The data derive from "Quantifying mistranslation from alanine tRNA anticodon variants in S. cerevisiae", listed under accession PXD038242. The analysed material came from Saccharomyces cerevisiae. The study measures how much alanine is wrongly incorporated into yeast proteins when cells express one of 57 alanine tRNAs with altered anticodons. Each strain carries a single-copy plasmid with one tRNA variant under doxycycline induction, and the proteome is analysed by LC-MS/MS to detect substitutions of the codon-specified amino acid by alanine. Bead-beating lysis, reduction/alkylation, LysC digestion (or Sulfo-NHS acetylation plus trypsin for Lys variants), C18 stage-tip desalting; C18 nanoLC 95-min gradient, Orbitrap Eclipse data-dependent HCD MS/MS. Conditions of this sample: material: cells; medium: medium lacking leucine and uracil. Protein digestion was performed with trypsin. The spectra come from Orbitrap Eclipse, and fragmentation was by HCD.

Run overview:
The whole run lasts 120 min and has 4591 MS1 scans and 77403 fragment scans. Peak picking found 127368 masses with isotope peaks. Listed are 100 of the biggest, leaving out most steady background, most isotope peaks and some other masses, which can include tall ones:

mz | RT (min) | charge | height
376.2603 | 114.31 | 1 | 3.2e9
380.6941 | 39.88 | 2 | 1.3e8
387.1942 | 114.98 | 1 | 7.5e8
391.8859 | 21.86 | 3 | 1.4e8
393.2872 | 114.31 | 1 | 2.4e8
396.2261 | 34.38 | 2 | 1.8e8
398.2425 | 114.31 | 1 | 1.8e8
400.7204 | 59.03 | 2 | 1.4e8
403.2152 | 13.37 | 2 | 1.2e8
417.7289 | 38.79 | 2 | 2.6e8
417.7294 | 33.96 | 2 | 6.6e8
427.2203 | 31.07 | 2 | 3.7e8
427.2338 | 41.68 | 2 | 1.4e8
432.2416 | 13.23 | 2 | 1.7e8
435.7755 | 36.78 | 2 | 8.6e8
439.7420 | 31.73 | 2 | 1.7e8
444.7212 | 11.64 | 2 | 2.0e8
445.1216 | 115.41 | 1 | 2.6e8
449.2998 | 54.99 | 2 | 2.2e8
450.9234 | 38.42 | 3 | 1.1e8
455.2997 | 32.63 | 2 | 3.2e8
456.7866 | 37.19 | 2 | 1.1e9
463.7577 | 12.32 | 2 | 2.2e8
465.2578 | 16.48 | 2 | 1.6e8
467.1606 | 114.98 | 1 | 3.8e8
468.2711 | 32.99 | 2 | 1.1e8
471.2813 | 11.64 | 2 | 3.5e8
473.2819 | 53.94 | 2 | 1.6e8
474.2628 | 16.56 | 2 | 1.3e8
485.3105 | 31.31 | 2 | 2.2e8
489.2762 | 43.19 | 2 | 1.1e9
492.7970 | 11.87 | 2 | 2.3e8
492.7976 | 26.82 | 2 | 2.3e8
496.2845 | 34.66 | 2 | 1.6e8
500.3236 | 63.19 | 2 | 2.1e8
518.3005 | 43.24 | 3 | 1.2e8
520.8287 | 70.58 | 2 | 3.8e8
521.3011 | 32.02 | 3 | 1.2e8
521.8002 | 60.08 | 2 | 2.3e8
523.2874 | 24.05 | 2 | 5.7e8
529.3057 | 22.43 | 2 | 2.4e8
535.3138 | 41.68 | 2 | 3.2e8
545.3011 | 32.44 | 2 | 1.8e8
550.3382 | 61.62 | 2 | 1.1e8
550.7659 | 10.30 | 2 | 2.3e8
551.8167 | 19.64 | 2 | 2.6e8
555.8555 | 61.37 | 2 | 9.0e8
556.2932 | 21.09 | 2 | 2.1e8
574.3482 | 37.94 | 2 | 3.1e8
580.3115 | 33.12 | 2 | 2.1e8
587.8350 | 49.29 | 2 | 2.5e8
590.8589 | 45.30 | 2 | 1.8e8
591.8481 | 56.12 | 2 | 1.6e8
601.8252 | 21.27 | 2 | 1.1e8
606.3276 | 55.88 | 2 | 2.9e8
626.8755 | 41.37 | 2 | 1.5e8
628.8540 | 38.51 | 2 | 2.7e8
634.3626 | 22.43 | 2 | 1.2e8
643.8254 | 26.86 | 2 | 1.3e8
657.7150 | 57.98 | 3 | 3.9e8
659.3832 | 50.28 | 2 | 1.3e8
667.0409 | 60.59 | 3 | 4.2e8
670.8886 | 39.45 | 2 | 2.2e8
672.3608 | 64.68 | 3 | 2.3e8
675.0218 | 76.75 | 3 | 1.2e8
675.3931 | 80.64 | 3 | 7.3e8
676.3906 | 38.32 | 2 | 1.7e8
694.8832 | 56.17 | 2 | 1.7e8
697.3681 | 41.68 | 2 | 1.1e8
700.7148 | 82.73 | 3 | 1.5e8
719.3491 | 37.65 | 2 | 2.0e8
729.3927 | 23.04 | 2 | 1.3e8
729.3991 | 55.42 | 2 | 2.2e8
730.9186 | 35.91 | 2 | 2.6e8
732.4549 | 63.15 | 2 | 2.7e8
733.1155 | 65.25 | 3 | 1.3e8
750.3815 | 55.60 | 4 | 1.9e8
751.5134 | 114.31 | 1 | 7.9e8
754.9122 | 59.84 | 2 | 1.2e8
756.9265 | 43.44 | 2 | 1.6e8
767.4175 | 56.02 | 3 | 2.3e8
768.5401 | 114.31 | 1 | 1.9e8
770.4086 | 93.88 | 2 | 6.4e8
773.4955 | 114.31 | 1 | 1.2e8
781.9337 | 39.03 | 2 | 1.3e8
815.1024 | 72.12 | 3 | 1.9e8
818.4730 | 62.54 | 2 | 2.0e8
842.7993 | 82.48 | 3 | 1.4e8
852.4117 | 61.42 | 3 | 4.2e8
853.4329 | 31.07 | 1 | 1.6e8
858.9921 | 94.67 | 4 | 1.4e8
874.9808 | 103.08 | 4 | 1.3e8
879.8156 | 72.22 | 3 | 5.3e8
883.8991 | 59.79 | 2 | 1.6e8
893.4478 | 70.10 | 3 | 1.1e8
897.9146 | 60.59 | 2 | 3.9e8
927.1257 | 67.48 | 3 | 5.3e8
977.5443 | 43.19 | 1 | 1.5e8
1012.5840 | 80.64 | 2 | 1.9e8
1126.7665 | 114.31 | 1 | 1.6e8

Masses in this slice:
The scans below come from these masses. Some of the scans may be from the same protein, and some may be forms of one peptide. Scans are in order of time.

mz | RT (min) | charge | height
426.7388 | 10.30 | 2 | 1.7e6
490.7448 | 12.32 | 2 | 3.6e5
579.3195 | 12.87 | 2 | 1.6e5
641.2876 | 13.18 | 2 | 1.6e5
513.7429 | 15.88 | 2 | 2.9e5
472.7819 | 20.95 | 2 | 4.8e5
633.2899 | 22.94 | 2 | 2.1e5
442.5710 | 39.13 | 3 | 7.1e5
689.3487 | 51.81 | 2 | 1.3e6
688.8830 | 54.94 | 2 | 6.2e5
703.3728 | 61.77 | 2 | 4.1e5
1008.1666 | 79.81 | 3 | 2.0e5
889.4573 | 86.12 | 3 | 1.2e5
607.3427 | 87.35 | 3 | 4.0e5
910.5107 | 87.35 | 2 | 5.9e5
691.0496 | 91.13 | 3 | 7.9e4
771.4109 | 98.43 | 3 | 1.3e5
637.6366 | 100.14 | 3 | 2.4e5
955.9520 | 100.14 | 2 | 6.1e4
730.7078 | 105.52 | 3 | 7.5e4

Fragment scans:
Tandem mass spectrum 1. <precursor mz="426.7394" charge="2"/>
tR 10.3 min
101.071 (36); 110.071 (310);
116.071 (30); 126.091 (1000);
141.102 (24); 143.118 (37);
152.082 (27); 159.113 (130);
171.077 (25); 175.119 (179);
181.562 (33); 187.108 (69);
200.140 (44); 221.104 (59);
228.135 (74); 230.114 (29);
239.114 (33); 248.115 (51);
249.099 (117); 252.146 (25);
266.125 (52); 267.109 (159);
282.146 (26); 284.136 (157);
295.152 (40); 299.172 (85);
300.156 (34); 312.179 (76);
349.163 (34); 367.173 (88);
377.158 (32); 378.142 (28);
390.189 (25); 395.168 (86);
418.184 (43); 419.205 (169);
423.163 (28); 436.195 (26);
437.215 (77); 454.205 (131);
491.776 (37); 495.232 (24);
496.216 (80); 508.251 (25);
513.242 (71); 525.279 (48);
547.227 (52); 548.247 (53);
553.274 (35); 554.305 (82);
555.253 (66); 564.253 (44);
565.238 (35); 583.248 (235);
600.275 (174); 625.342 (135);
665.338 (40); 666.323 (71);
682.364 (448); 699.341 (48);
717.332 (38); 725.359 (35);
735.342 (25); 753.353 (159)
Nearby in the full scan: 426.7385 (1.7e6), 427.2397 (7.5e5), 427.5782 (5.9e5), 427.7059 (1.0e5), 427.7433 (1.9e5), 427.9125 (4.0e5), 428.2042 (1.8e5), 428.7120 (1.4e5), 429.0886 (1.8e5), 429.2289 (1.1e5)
Putative IDs: {"K[+42.0106]GAEIHR": 0.98}
Fragment annotation: 175.119 y1 +R, 312.179 y2 +H, 554.305 y4 +EI, 625.342 y5 +A, 682.364 y6 +G, 228.135 b2 +K[+42.0106]G, 299.172 b3 +A, 295.152 y2-NH3, 665.338 y6-NH3, 282.146 b3-NH3, 143.118 a1, 200.140 a2, 110.071 imm H, 126.091 imm K(ac)-NH3

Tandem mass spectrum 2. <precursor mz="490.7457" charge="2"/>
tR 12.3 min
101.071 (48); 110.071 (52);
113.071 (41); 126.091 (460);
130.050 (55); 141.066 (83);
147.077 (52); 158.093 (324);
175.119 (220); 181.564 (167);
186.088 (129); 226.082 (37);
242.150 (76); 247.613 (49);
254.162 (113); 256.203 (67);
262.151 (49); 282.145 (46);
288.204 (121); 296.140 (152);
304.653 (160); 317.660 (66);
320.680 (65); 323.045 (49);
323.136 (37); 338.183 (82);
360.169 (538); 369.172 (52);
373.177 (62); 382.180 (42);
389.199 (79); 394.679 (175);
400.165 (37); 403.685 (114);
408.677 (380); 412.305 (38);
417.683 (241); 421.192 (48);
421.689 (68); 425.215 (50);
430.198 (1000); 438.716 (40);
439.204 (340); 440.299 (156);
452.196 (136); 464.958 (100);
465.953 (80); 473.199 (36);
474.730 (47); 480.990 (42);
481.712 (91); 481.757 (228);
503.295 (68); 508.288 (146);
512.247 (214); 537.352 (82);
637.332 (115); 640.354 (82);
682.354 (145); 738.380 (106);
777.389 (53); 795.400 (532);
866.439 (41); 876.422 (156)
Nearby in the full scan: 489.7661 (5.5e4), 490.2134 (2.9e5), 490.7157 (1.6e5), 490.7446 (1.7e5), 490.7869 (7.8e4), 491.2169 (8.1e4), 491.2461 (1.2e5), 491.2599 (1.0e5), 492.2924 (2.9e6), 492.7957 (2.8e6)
Putative IDs: {"NAGTEK[+42.0106]YR": 0.99}
Fragment annotation: 175.119 y1 +R, 338.183 y2 +Y, 508.288 y3 +K[+42.0106], 637.332 y4 +E, 738.380 y5 +T, 795.400 y6 +G, 866.439 y7 +A, 186.088 b2 +NA, 473.199 b5 +GTE, 403.685 b7(2+) +K[+42.0106]Y, 777.389 y6-H2O, 389.199 y6-H2O(2+), 226.082 b3-NH3, 394.679 b7-H2O(2+), 158.093 a2, 126.091 imm K(ac)-NH3

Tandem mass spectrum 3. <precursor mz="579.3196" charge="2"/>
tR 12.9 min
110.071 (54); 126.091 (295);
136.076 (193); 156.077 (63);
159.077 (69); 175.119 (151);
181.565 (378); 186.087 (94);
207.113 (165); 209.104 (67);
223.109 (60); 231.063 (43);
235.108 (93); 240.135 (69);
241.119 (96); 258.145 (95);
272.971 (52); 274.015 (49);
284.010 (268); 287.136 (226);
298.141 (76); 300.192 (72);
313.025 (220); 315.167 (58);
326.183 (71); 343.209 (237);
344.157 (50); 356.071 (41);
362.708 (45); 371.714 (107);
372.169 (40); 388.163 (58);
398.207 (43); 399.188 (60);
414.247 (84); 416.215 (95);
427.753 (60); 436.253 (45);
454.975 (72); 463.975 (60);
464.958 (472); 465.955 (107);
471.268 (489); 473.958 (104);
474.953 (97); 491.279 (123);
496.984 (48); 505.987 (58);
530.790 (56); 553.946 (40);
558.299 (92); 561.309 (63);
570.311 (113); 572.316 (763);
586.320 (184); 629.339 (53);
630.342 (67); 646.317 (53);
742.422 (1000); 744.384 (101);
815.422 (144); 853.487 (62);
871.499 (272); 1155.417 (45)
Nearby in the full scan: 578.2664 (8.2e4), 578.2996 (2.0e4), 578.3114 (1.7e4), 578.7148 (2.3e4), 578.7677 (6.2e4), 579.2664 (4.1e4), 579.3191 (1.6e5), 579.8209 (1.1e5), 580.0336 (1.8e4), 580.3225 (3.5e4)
Putative IDs: none found

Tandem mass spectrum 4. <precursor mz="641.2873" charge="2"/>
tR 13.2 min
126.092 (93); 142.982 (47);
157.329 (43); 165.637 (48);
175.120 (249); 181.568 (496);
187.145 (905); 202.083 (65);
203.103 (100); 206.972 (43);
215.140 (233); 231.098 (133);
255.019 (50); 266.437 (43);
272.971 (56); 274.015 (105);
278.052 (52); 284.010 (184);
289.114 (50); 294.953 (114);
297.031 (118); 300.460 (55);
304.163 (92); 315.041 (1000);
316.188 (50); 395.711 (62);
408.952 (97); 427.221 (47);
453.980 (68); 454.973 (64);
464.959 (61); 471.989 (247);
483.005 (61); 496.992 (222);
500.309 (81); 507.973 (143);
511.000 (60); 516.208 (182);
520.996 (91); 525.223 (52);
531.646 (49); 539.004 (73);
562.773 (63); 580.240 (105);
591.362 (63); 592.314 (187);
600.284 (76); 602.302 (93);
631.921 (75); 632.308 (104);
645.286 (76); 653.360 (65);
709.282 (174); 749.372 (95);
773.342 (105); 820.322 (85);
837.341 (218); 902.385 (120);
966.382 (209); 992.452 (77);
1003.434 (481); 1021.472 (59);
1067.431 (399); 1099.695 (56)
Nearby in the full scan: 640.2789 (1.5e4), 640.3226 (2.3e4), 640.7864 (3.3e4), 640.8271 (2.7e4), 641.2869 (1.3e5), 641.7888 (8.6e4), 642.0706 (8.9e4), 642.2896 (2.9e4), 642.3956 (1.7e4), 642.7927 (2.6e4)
Putative IDs: {"TLTEQEM[+15.9949]EER": 0.99}
Fragment annotation: 175.120 y1 +R, 304.163 y2 +E, 580.240 y4 +M[+15.9949]E, 709.282 y5 +E, 837.341 y6 +Q, 966.382 y7 +E, 1067.431 y8 +T, 215.140 b2 +TL, 316.188 b3 +T, 645.286 y5-CH4SO, 773.342 y6-CH4SO, 820.322 y6-NH3, 902.385 y7-CH4SO, 1003.434 y8-CH4SO, 427.221 b4-H2O, 187.145 a2

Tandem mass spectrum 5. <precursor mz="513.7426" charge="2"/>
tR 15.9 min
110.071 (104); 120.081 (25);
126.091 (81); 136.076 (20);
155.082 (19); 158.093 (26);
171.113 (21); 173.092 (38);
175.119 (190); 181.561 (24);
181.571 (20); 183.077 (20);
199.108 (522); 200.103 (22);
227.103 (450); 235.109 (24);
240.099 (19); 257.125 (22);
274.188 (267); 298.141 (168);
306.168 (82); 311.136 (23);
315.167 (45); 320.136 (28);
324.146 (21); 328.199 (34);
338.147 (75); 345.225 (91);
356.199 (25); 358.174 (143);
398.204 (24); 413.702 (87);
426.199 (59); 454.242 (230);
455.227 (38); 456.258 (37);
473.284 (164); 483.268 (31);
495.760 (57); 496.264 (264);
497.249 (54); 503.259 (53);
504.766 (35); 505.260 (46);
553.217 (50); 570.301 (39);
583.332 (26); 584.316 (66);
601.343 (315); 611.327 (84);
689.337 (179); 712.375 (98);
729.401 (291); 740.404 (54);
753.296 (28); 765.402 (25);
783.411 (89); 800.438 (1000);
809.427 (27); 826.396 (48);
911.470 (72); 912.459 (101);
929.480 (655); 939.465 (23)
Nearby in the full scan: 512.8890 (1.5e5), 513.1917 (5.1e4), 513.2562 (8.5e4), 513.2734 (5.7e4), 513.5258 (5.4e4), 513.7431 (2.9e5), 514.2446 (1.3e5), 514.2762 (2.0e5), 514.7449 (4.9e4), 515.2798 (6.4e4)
Putative IDs: {"AEHWNDVR": 0.99}
Fragment annotation: 175.119 y1 +R, 274.188 y2 +V, 503.259 y4 +ND, 689.337 y5 +W, 826.396 y6 +H, 413.702 y6(2+), 338.147 b3 +AEH, 753.296 b6 +WND, 158.093 y1-NH3, 183.077 b2-H2O, 320.136 b3-H2O, 173.092 a2, 110.071 imm H

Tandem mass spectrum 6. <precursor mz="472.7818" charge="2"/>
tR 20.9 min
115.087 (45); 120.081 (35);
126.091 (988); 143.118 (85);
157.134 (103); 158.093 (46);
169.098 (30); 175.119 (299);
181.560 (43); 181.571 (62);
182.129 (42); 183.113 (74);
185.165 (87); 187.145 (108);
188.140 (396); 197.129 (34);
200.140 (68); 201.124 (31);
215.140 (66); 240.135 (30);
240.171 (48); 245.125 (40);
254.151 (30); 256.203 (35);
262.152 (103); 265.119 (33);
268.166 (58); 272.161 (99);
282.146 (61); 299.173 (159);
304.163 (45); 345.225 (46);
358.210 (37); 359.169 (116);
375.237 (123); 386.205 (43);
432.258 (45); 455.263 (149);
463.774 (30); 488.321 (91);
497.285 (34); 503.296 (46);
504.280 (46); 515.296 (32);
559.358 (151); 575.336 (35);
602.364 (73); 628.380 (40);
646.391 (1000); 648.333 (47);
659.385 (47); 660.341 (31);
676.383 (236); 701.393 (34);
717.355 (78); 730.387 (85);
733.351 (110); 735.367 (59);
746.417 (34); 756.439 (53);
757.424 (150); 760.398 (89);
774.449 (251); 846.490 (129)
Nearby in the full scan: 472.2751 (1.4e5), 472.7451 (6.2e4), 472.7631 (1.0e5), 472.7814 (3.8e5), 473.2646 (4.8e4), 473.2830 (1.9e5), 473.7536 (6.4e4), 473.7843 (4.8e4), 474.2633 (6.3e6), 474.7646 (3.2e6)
Putative IDs: {"K[+42.0106]QSAIISR": 0.99}
Fragment annotation: 175.119 y1 +R, 262.152 y2 +S, 375.237 y3 +I, 488.321 y4 +I, 559.358 y5 +A, 646.391 y6 +S, 774.449 y7 +Q, 299.173 b2 +K[+42.0106]Q, 386.205 b3 +S, 158.093 y1-NH3, 245.125 y2-NH3, 628.380 y6-H2O, 756.439 y7-H2O, 757.424 y7-NH3, 282.146 b2-NH3, 143.118 a1, 358.210 a3, 463.774 p-H2O(2+), 254.151 internal SAI-H2O, 272.161 internal SAI, 126.091 imm K(ac)-NH3

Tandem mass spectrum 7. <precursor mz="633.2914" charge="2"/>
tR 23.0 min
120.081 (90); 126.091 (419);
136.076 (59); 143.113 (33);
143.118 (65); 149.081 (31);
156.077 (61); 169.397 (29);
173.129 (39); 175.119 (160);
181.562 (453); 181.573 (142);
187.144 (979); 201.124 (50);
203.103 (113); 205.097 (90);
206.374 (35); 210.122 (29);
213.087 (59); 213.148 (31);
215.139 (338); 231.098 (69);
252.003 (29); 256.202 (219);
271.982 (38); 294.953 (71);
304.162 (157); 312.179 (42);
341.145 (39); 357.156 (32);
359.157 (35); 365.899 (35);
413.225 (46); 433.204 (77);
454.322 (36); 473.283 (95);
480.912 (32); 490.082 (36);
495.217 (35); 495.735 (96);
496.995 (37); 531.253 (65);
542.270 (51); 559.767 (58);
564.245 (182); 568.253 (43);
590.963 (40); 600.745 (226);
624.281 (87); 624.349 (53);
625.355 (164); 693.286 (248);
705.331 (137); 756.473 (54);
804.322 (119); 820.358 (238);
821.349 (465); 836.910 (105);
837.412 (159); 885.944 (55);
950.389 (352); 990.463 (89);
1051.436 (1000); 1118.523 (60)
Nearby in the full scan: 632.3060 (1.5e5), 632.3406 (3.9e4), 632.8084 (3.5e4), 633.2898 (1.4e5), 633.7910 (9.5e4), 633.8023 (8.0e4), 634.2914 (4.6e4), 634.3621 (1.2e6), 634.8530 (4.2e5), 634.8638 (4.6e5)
Against scan 4, the neutral mass is about 15.99 Da lighter. The peaks in common include scan 4's b2, y1 and y2. Moved by the same mass: that scan's y4 to 564.245, y5 to 693.286, y6 to 821.349, y7 to 950.389, y8 to 1051.436.
Putative IDs: {"TLTEQEMEER": 0.99}
Fragment annotation: 175.119 y1 +R, 304.162 y2 +E, 433.204 y3 +E, 564.245 y4 +M, 693.286 y5 +E, 821.349 y6 +Q, 950.389 y7 +E, 1051.436 y8 +T, 215.139 b2 +TL, 804.322 y6-NH3, 187.144 a2, 624.281 p-H2O(2+), 203.103 internal TE-CO, 213.087 internal TE-H2O, 231.098 internal TE, 341.145 internal TEQ-H2O, 359.157 internal TEQ

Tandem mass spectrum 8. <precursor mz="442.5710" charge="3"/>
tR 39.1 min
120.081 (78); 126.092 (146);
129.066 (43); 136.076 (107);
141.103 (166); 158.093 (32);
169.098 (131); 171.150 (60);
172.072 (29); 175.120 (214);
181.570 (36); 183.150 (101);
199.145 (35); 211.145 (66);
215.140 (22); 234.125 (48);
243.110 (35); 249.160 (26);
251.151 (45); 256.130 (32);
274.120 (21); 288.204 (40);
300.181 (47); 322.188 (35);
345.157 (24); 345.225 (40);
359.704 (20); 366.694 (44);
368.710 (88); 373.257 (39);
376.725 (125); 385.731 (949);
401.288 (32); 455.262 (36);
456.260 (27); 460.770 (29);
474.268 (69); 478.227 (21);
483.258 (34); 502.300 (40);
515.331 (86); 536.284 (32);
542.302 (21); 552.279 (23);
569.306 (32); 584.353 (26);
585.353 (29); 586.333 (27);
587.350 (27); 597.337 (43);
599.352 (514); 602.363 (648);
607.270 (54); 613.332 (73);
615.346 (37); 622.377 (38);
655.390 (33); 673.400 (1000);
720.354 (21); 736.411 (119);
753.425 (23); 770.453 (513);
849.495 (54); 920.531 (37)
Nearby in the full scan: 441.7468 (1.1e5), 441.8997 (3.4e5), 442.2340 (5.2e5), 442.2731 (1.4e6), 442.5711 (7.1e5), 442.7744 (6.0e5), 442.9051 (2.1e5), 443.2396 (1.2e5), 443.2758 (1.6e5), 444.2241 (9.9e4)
Putative IDs: {"AGNYALHPEVVR": 0.99}
Fragment annotation: 175.120 y1 +R, 373.257 y3 +VV, 502.300 y4 +E, 599.352 y5 +P, 300.181 y5(2+), 736.411 y6 +H, 368.710 y6(2+), 849.495 y7 +L, 920.531 y8 +A, 460.770 y8(2+), 542.302 y9(2+) +Y, 129.066 b2 +AG, 243.110 b3 +N, 158.093 y1-NH3, 359.704 y6-H2O(2+), 322.188 internal ALH, 136.076 imm Y

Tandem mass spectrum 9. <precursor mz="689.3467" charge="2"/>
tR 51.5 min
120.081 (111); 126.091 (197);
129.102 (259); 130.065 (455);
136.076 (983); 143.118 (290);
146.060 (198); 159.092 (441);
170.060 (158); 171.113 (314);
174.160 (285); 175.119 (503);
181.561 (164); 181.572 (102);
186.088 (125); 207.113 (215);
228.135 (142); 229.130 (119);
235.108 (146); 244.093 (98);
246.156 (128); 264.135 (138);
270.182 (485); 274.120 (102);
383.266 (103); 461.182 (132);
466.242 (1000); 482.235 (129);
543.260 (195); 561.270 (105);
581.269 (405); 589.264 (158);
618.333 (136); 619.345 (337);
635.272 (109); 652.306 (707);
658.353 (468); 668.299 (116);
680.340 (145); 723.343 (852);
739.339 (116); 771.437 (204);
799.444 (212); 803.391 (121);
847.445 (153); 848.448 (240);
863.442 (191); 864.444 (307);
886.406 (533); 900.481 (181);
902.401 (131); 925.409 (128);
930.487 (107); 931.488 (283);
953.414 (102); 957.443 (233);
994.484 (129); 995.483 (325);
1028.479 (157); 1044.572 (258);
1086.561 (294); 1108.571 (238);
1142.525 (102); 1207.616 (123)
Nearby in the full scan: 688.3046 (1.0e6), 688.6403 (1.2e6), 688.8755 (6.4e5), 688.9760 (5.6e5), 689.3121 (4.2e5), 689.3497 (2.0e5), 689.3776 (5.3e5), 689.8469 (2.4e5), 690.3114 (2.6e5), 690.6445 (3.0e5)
Putative IDs: {"QYWELPK[+42.0106]SER": 0.90}
Fragment annotation: 175.119 y1 +R, 658.353 y5, 771.437 y6 +L, 900.481 y7 +E, 1086.561 y8 +W, 274.120 b2-H2O, 461.182 b3-NH3, 264.135 a2, 680.340 p-H2O(2+), 126.091 imm K(ac)-NH3, 136.076 imm Y, 143.118 imm K(ac), 159.092 imm W

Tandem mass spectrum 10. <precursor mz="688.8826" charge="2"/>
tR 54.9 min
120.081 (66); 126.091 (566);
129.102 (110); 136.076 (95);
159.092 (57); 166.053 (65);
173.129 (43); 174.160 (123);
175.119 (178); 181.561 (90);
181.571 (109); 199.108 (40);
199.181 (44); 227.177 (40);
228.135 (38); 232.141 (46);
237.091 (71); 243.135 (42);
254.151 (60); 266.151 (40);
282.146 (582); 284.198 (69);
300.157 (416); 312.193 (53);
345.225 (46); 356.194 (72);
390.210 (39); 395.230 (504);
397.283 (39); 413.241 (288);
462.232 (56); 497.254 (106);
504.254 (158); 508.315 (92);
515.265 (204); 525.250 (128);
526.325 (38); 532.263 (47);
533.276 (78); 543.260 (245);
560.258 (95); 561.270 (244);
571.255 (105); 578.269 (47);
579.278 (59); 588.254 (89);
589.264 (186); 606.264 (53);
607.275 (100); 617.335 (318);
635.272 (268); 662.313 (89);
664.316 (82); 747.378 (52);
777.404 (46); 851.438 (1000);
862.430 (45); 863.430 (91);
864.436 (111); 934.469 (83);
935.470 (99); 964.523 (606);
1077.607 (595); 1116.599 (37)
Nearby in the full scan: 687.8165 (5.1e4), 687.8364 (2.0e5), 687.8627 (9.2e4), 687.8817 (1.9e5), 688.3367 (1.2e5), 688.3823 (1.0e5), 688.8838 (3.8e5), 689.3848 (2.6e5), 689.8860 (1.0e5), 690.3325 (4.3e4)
Putative IDs: {"EK[+42.0106]LLYAINSGAR": 0.95}
Fragment annotation: 175.119 y1 +R, 390.210 y4 +SGA, 504.254 y5 +N, 617.335 y6 +I, 851.438 y8 +YA, 964.523 y9 +L, 1077.607 y10 +L, 300.157 b2 +EK[+42.0106], 413.241 b3 +L, 526.325 b4 +L, 282.146 b2-H2O, 395.230 b3-H2O, 508.315 b4-H2O, 199.181 internal LL-CO, 227.177 internal LL, 228.135 internal IN, 284.198 internal K[+42.0106]L, 397.283 internal K[+42.0106]LL, 126.091 imm K(ac)-NH3, 136.076 imm Y

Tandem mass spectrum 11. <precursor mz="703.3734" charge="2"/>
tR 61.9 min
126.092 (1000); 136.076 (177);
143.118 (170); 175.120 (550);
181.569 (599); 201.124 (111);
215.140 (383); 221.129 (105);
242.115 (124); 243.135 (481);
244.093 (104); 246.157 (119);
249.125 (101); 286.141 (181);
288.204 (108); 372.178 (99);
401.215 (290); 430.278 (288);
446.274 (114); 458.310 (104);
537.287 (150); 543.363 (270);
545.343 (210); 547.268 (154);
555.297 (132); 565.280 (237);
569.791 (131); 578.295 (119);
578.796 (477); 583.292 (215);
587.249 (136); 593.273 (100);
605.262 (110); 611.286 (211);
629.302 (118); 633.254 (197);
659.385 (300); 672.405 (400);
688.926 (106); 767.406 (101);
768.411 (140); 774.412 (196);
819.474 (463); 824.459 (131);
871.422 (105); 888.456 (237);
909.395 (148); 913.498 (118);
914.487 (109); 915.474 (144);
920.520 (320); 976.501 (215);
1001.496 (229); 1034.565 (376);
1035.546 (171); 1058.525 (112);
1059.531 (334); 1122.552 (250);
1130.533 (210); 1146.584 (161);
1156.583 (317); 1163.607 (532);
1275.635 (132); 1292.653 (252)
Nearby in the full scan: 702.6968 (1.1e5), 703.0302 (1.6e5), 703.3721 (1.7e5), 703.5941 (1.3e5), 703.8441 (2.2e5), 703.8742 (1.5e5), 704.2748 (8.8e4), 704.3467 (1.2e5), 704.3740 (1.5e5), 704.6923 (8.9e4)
Putative IDs: {"IEENTFEIALAR": 0.99}
Fragment annotation: 175.120 y1 +R, 246.157 y2 +A, 430.278 y4 +AL, 543.363 y5 +I, 672.405 y6 +E, 819.474 y7 +F, 920.520 y8 +T, 1034.565 y9 +N, 1163.607 y10 +E, 1292.653 y11 +E, 243.135 b2 +IE, 372.178 b3 +E, 1146.584 y10-NH3, 1275.635 y11-NH3, 215.140 a2

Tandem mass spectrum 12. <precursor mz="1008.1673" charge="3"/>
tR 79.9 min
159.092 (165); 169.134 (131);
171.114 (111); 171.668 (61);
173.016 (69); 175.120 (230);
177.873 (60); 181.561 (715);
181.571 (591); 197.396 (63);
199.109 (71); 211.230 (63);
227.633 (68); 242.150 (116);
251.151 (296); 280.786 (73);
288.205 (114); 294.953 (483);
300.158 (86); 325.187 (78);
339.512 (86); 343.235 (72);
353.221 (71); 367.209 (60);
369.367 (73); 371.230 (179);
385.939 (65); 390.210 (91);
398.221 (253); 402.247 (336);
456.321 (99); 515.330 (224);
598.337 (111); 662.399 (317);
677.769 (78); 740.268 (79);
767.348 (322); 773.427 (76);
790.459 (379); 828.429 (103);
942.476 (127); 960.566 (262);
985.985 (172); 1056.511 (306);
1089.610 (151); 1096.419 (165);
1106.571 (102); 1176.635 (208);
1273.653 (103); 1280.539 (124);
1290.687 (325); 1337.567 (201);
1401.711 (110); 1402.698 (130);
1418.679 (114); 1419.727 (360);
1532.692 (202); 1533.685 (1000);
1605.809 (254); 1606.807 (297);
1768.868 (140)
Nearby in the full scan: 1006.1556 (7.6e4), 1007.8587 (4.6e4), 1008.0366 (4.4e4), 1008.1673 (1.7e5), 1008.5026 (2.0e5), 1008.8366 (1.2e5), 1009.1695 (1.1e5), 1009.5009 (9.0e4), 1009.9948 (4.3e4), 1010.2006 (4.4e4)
Putative IDs: {"LHFLSTENNPTYWENSEK[+42.0106]QFLNLR": 0.99}
Fragment annotation: 175.120 y1 +R, 288.205 y2 +L, 402.247 y3 +N, 515.330 y4 +L, 662.399 y5 +F, 790.459 y6 +Q, 960.566 y7 +K[+42.0106], 1089.610 y8 +E, 1176.635 y9 +S, 1290.687 y10 +N, 1419.727 y11 +E, 1605.809 y12 +W, 1768.868 y13 +Y, 251.151 b2 +LH, 398.221 b3 +F, 598.337 b5 +LS, 828.429 b7 +TE, 942.476 b8 +N, 1056.511 b9 +N, 773.427 y6-NH3, 1273.653 y10-NH3, 1401.711 y11-H2O, 1402.698 y11-NH3, 171.114 internal PT-CO, 199.109 internal PT, 300.158 internal EK[+42.0106], 159.092 imm W, 1606.807 y12 M+1

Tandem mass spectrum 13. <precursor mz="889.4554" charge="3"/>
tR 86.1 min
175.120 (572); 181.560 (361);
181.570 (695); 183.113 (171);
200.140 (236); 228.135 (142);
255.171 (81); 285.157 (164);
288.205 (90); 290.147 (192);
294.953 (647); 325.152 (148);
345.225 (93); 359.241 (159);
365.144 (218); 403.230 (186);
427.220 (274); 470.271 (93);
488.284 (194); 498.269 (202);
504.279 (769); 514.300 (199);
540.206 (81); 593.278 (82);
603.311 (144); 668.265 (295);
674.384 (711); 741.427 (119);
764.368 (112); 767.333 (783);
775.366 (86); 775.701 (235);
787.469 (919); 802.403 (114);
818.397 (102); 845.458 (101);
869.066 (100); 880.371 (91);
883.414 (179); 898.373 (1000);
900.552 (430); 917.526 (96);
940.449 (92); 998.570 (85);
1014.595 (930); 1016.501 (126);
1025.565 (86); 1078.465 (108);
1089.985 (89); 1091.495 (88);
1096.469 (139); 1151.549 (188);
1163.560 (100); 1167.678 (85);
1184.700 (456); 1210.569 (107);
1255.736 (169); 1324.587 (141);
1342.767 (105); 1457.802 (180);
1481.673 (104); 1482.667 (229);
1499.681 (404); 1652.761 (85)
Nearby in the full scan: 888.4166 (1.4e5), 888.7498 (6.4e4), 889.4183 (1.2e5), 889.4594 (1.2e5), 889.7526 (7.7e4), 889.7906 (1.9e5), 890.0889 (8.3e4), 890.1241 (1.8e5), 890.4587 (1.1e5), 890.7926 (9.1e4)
Putative IDs: {"SAEDHQVMPTLDSAK[+42.0106]NLLK[+42.0106]TIDR": 0.90}
Fragment annotation: 175.120 y1 +R, 290.147 y2 +D, 403.230 y3 +I, 504.279 y4 +T, 674.384 y5 +K[+42.0106], 787.469 y6 +L, 900.552 y7 +L, 1014.595 y8 +N, 1184.700 y9 +K[+42.0106], 1255.736 y10 +A, 1342.767 y11 +S, 1457.802 y12 +D, 540.206 b5, 668.265 b6 +Q, 767.333 b7 +V, 898.373 b8 +M, 1096.469 b10 +PT, 1324.587 b12 +LD, 1482.667 b14 +SA, 1652.761 b15 +K[+42.0106], 940.449 b17(2+) +NL, 1167.678 y9-NH3, 880.371 b8-H2O, 1078.465 b10-H2O, 200.140 internal QV-CO, 228.135 internal QV, 285.157 internal K[+42.0106]N, 427.220 internal PTLD

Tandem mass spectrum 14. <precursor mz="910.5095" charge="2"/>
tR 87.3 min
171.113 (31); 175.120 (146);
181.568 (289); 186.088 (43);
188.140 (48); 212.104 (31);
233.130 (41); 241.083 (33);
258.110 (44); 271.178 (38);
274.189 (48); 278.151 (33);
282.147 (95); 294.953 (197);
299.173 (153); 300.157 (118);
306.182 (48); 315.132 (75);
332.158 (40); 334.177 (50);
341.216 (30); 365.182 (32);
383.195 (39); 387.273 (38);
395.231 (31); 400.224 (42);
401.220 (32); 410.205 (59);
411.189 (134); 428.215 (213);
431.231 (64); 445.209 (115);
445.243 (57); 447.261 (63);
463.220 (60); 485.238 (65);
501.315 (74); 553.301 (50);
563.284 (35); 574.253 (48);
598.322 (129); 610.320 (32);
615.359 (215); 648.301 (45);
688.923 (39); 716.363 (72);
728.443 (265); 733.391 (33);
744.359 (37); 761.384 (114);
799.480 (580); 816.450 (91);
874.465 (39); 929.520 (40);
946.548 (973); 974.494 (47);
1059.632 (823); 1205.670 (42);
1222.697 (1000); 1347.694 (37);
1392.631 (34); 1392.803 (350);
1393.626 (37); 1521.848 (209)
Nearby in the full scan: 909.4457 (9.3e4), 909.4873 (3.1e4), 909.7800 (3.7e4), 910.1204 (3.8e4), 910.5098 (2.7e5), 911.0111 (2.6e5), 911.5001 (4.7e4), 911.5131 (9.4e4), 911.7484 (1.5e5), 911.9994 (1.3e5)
Putative IDs: {"LGQEK[+42.0106]YLFALNNLVR": 0.99}
Fragment annotation: 175.120 y1 +R, 274.189 y2 +V, 387.273 y3 +L, 501.315 y4 +N, 615.359 y5 +N, 728.443 y6 +L, 799.480 y7 +A, 946.548 y8 +F, 1059.632 y9 +L, 1222.697 y10 +Y, 1392.803 y11 +K[+42.0106], 1521.848 y12 +E, 171.113 b2 +LG, 299.173 b3 +Q, 428.215 b4 +E, 598.322 b5 +K[+42.0106], 761.384 b6 +Y, 874.465 b7 +L, 1205.670 b10 +FAL, 929.520 y8-NH3, 816.450 y13-H2O(2+), 282.147 b3-NH3, 410.205 b4-H2O, 411.189 b4-NH3, 744.359 b6-NH3, 271.178 a3, 400.224 a4, 733.391 a6, 186.088 internal GQ, 258.110 internal QE, 300.157 internal EK[+42.0106], 306.182 internal K[+42.0106]Y-CO, 315.132 internal GQE, 334.177 internal K[+42.0106]Y, 445.209 internal EK[+42.0106]Y-H2O, 447.261 internal K[+42.0106]YL, 463.220 internal EK[+42.0106]Y, 485.238 internal GQEK[+42.0106]

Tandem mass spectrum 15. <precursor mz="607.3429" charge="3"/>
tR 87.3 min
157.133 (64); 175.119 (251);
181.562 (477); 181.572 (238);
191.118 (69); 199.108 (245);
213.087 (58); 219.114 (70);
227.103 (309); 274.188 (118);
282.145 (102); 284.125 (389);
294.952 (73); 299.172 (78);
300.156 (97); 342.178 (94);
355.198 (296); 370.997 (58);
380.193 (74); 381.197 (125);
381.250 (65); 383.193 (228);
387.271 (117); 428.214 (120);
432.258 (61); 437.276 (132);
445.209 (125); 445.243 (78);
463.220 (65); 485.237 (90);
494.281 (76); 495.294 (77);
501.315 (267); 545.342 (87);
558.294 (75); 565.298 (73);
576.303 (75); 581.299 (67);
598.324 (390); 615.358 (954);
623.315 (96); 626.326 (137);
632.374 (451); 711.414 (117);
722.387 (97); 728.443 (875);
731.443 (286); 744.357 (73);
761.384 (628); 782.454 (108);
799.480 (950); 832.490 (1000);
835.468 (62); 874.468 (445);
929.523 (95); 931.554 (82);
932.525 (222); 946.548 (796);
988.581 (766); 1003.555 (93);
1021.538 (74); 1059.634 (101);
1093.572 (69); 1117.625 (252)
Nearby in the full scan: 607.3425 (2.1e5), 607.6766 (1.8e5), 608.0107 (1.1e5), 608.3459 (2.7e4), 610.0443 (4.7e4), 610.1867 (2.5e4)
Same neutral mass as scan 14, in a different charge state and at about the same time. Shared peaks include scan 14's y2, y3, y4, y5, y6, y7, y8 and y9.
Putative IDs: {"LGQEK[+42.0106]YLFALNNLVR": 0.99}
Fragment annotation: 175.119 y1 +R, 274.188 y2 +V, 387.271 y3 +L, 501.315 y4 +N, 615.358 y5 +N, 728.443 y6 +L, 799.480 y7 +A, 946.548 y8 +F, 1059.634 y9 +L, 299.172 b3 +LGQ, 428.214 b4 +E, 598.324 b5 +K[+42.0106], 761.384 b6 +Y, 381.197 b6(2+), 874.468 b7 +L, 1021.538 b8 +F, 711.414 y6-NH3, 782.454 y7-NH3, 929.523 y8-NH3, 282.145 b3-NH3, 581.299 b5-NH3, 744.357 b6-NH3, 191.118 internal FA-CO, 219.114 internal FA, 300.156 internal EK[+42.0106], 342.178 internal LNN, 445.209 internal EK[+42.0106]Y-H2O, 463.220 internal EK[+42.0106]Y, 485.237 internal GQEK[+42.0106], 576.303 internal EK[+42.0106]YL

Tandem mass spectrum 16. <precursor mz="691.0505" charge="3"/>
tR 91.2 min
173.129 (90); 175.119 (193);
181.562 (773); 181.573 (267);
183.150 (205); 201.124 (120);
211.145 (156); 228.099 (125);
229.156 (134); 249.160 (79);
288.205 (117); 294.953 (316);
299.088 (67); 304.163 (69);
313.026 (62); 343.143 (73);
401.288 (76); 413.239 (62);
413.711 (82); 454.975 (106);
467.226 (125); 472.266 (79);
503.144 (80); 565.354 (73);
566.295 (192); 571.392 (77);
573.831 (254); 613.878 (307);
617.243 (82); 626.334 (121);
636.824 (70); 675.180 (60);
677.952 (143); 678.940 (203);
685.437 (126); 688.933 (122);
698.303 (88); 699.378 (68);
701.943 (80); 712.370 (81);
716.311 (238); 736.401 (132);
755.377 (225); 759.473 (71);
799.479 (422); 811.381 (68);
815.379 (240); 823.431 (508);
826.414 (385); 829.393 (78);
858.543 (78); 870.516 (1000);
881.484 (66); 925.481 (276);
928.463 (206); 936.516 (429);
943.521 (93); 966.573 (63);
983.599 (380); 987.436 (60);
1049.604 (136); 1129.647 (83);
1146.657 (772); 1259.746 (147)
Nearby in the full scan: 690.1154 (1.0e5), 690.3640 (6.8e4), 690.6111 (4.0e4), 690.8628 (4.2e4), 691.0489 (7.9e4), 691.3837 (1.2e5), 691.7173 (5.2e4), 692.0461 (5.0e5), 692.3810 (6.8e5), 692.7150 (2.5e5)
Putative IDs: {"NPMLK[+42.0106]EAVPLLSK[+42.0106]VYER": 0.90}
Fragment annotation: 175.119 y1 +R, 304.163 y2 +E, 467.226 y3 +Y, 566.295 y4 +V, 736.401 y5 +K[+42.0106], 823.431 y6 +S, 936.516 y7 +L, 1049.604 y8 +L, 1146.657 y9 +P, 573.831 y9(2+), 343.143 b3 +NPM, 626.334 b5 +LK[+42.0106], 755.377 b6 +E, 826.414 b7 +A, 413.711 b7(2+), 925.481 b8 +V, 413.239 internal LK[+42.0106]E, 712.370 internal PMLK[+42.0106]EA

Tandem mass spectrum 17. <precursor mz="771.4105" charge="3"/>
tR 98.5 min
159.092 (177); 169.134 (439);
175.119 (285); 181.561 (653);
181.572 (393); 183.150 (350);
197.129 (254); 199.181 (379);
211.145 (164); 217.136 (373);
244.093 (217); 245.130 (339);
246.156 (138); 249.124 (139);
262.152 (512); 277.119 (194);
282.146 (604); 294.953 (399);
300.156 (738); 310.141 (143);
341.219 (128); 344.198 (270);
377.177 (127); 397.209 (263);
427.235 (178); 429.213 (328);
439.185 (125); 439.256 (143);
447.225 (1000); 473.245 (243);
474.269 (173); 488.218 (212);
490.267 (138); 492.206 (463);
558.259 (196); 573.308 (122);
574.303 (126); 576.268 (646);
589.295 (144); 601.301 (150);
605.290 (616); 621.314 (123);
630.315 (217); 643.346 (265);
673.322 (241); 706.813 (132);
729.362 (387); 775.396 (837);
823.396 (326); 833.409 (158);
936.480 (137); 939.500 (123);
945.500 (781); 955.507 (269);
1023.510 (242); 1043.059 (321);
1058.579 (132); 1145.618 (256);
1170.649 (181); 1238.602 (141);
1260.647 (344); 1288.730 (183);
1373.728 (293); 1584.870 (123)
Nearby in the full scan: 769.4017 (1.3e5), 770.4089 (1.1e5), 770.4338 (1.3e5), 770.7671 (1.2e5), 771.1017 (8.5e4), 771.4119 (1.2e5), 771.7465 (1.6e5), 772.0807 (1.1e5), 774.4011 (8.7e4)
Putative IDs: {"LMDQIQPIIDSLK[+42.0106]K[+42.0106]IDDSR": 0.90}
Fragment annotation: 175.119 y1 +R, 262.152 y2 +S, 377.177 y3 +D, 492.206 y4 +D, 605.290 y5 +I, 775.396 y6 +K[+42.0106], 945.500 y7 +K[+42.0106], 1058.579 y8 +L, 1145.618 y9 +S, 573.308 y9(2+), 1260.647 y10 +D, 1373.728 y11 +I, 245.130 b2 +LM, 488.218 b4 +DQ, 601.301 b5 +I, 729.362 b6 +Q, 939.500 b8 +PI, 217.136 a2, 439.256 internal PIID

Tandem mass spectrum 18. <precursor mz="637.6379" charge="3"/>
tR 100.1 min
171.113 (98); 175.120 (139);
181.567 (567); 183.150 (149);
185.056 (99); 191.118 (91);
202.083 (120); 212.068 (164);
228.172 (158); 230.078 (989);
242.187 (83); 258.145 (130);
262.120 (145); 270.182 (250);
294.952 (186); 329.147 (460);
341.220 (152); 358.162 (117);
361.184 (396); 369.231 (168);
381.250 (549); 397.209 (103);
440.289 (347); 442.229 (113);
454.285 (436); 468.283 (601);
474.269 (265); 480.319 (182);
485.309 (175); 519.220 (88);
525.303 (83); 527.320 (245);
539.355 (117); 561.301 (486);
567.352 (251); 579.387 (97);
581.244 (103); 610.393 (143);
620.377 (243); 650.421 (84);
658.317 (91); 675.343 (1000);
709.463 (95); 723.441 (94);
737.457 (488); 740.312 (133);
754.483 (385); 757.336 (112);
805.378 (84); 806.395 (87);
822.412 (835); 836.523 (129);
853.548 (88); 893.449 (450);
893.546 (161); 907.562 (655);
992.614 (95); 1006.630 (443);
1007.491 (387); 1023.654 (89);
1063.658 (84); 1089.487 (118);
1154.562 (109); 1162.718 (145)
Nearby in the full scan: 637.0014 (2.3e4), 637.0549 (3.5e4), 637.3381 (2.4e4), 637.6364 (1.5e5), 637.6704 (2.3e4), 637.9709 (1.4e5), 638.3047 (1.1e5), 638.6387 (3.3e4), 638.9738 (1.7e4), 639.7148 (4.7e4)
Putative IDs: {"DNVLEDAFNAFNSIGER": 0.99}
Fragment annotation: 175.120 y1 +R, 361.184 y3 +GE, 474.269 y4 +I, 561.301 y5 +S, 675.343 y6 +N, 822.412 y7 +F, 893.449 y8 +A, 1007.491 y9 +N, 1154.562 y10 +F, 230.078 b2 +DN, 329.147 b3 +V, 442.229 b4 +L, 757.336 b7 +EDA, 1089.487 b10 +FNA, 658.317 y6-NH3, 805.378 y7-NH3, 212.068 b2-H2O, 740.312 b7-NH3, 202.083 a2, 171.113 internal IG, 258.145 internal SIG, 262.120 internal FN, 358.162 internal LED

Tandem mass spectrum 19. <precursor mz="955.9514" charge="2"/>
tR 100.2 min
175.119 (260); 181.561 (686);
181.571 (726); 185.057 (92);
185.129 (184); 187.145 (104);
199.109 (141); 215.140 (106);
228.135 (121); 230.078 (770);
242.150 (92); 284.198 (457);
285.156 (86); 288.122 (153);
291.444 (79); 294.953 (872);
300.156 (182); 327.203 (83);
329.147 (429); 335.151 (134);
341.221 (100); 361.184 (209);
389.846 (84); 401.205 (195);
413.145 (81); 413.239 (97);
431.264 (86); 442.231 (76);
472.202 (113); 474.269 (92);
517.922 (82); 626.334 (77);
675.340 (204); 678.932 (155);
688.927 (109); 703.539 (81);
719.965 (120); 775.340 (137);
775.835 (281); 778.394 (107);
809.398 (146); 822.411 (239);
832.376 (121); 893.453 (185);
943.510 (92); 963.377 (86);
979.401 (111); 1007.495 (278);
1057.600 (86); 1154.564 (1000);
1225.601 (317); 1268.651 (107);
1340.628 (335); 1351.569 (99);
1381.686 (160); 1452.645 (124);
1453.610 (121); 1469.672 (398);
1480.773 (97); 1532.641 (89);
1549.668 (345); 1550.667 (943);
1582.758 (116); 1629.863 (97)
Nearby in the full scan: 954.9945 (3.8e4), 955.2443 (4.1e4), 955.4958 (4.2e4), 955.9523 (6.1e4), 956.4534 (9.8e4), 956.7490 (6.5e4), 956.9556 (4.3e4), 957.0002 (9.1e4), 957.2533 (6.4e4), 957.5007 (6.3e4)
The same neutral mass as scan 18, in a different charge state and at about the same time. Shared peaks include scan 18's y1, y3, y4, y6, y7, y8, y9 and y10.
Putative IDs: {"DNVLEDAFNAFNSIGER": 0.99}
Fragment annotation: 175.119 y1 +R, 361.184 y3 +GE, 474.269 y4 +I, 675.340 y6 +NS, 822.411 y7 +F, 893.453 y8 +A, 1007.495 y9 +N, 1154.564 y10 +F, 1225.601 y11 +A, 1340.628 y12 +D, 1469.672 y13 +E, 1582.758 y14 +L, 230.078 b2 +DN, 329.147 b3 +V, 442.231 b4 +L, 1452.645 y13-NH3, 300.156 internal IGE, 327.203 internal NVL

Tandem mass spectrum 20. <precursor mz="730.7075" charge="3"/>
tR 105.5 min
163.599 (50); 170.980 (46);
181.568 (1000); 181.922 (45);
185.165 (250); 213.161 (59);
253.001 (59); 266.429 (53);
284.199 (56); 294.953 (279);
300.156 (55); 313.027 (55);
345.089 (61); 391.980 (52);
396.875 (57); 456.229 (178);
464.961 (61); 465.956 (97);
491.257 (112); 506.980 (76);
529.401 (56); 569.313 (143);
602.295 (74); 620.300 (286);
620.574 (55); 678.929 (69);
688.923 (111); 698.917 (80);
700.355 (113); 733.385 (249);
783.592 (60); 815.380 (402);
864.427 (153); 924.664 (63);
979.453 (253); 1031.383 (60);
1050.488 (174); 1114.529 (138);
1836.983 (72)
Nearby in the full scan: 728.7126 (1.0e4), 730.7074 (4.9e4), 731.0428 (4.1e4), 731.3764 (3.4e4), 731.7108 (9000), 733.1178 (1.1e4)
Putative IDs: {"IVPGMK[+42.0106]LMDIADMIENTTR": 0.90}
Fragment annotation: 491.257 y4, 620.300 y5 +E, 733.385 y6 +I, 864.427 y7 +M, 979.453 y8 +D, 1050.488 y9 +A, 213.161 b2 +IV, 602.295 y5-H2O, 185.165 a2, 300.156 internal DIA, 456.229 internal PGMK[+42.0106], 569.313 internal PGMK[+42.0106]L, 700.355 internal PGMK[+42.0106]LM

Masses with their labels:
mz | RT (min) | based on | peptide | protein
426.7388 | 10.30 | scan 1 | K[+42.0106]GAEIHR | MAP2
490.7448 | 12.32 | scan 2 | NAGTEK[+42.0106]YR | HUL5
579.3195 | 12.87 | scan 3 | unknown | -
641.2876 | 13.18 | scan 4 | TLTEQEM[+15.9949]EER | TFA1
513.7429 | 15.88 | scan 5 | AEHWNDVR | MAP2
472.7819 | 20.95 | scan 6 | K[+42.0106]QSAIISR | HUL5
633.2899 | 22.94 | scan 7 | TLTEQEMEER | TFA1
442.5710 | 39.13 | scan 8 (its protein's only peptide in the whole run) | AGNYALHPEVVR | OYE3 (rests on one peptide)
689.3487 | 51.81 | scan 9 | QYWELPK[+42.0106]SER | HUL5
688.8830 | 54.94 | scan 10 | EK[+42.0106]LLYAINSGAR | HUL5
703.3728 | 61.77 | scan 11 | IEENTFEIALAR | TFA1
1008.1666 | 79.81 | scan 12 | LHFLSTENNPTYWENSEK[+42.0106]QFLNLR | HUL5
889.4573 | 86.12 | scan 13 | SAEDHQVMPTLDSAK[+42.0106]NLLK[+42.0106]TIDR | MAP2
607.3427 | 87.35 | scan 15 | LGQEK[+42.0106]YLFALNNLVR | MAP2
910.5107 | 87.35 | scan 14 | LGQEK[+42.0106]YLFALNNLVR | MAP2
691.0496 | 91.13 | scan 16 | NPMLK[+42.0106]EAVPLLSK[+42.0106]VYER | HUL5
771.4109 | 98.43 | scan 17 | LMDQIQPIIDSLK[+42.0106]K[+42.0106]IDDSR | TFA1
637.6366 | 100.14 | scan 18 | DNVLEDAFNAFNSIGER | HUL5
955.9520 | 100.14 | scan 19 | DNVLEDAFNAFNSIGER | HUL5
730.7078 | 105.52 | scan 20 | IVPGMK[+42.0106]LMDIADMIENTTR | MAP2

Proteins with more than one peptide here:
- Scans 1, 5, 13, 14, 15 and 20: 5 peptides of Methionine aminopeptidase 2 (MAP2, P38174). These scans cover residues 99-113, 123-141, 329-351 and 366-380 of its 421 residues.
- Scans 2, 6, 9, 10, 12, 16, 18 and 19: 7 peptides of E3 ubiquitin-protein ligase HUL5 (HUL5, P53119). These scans cover residues 390-416, 420-443, 553-577, 864-871 and 895-906 of its 910 residues.
- Scans 4, 7, 11 and 17: 3 peptides of Transcription initiation factor IIE subunit alpha (TFA1, P36100). These scans cover residues 175-205 and 342-351 of its 482 residues.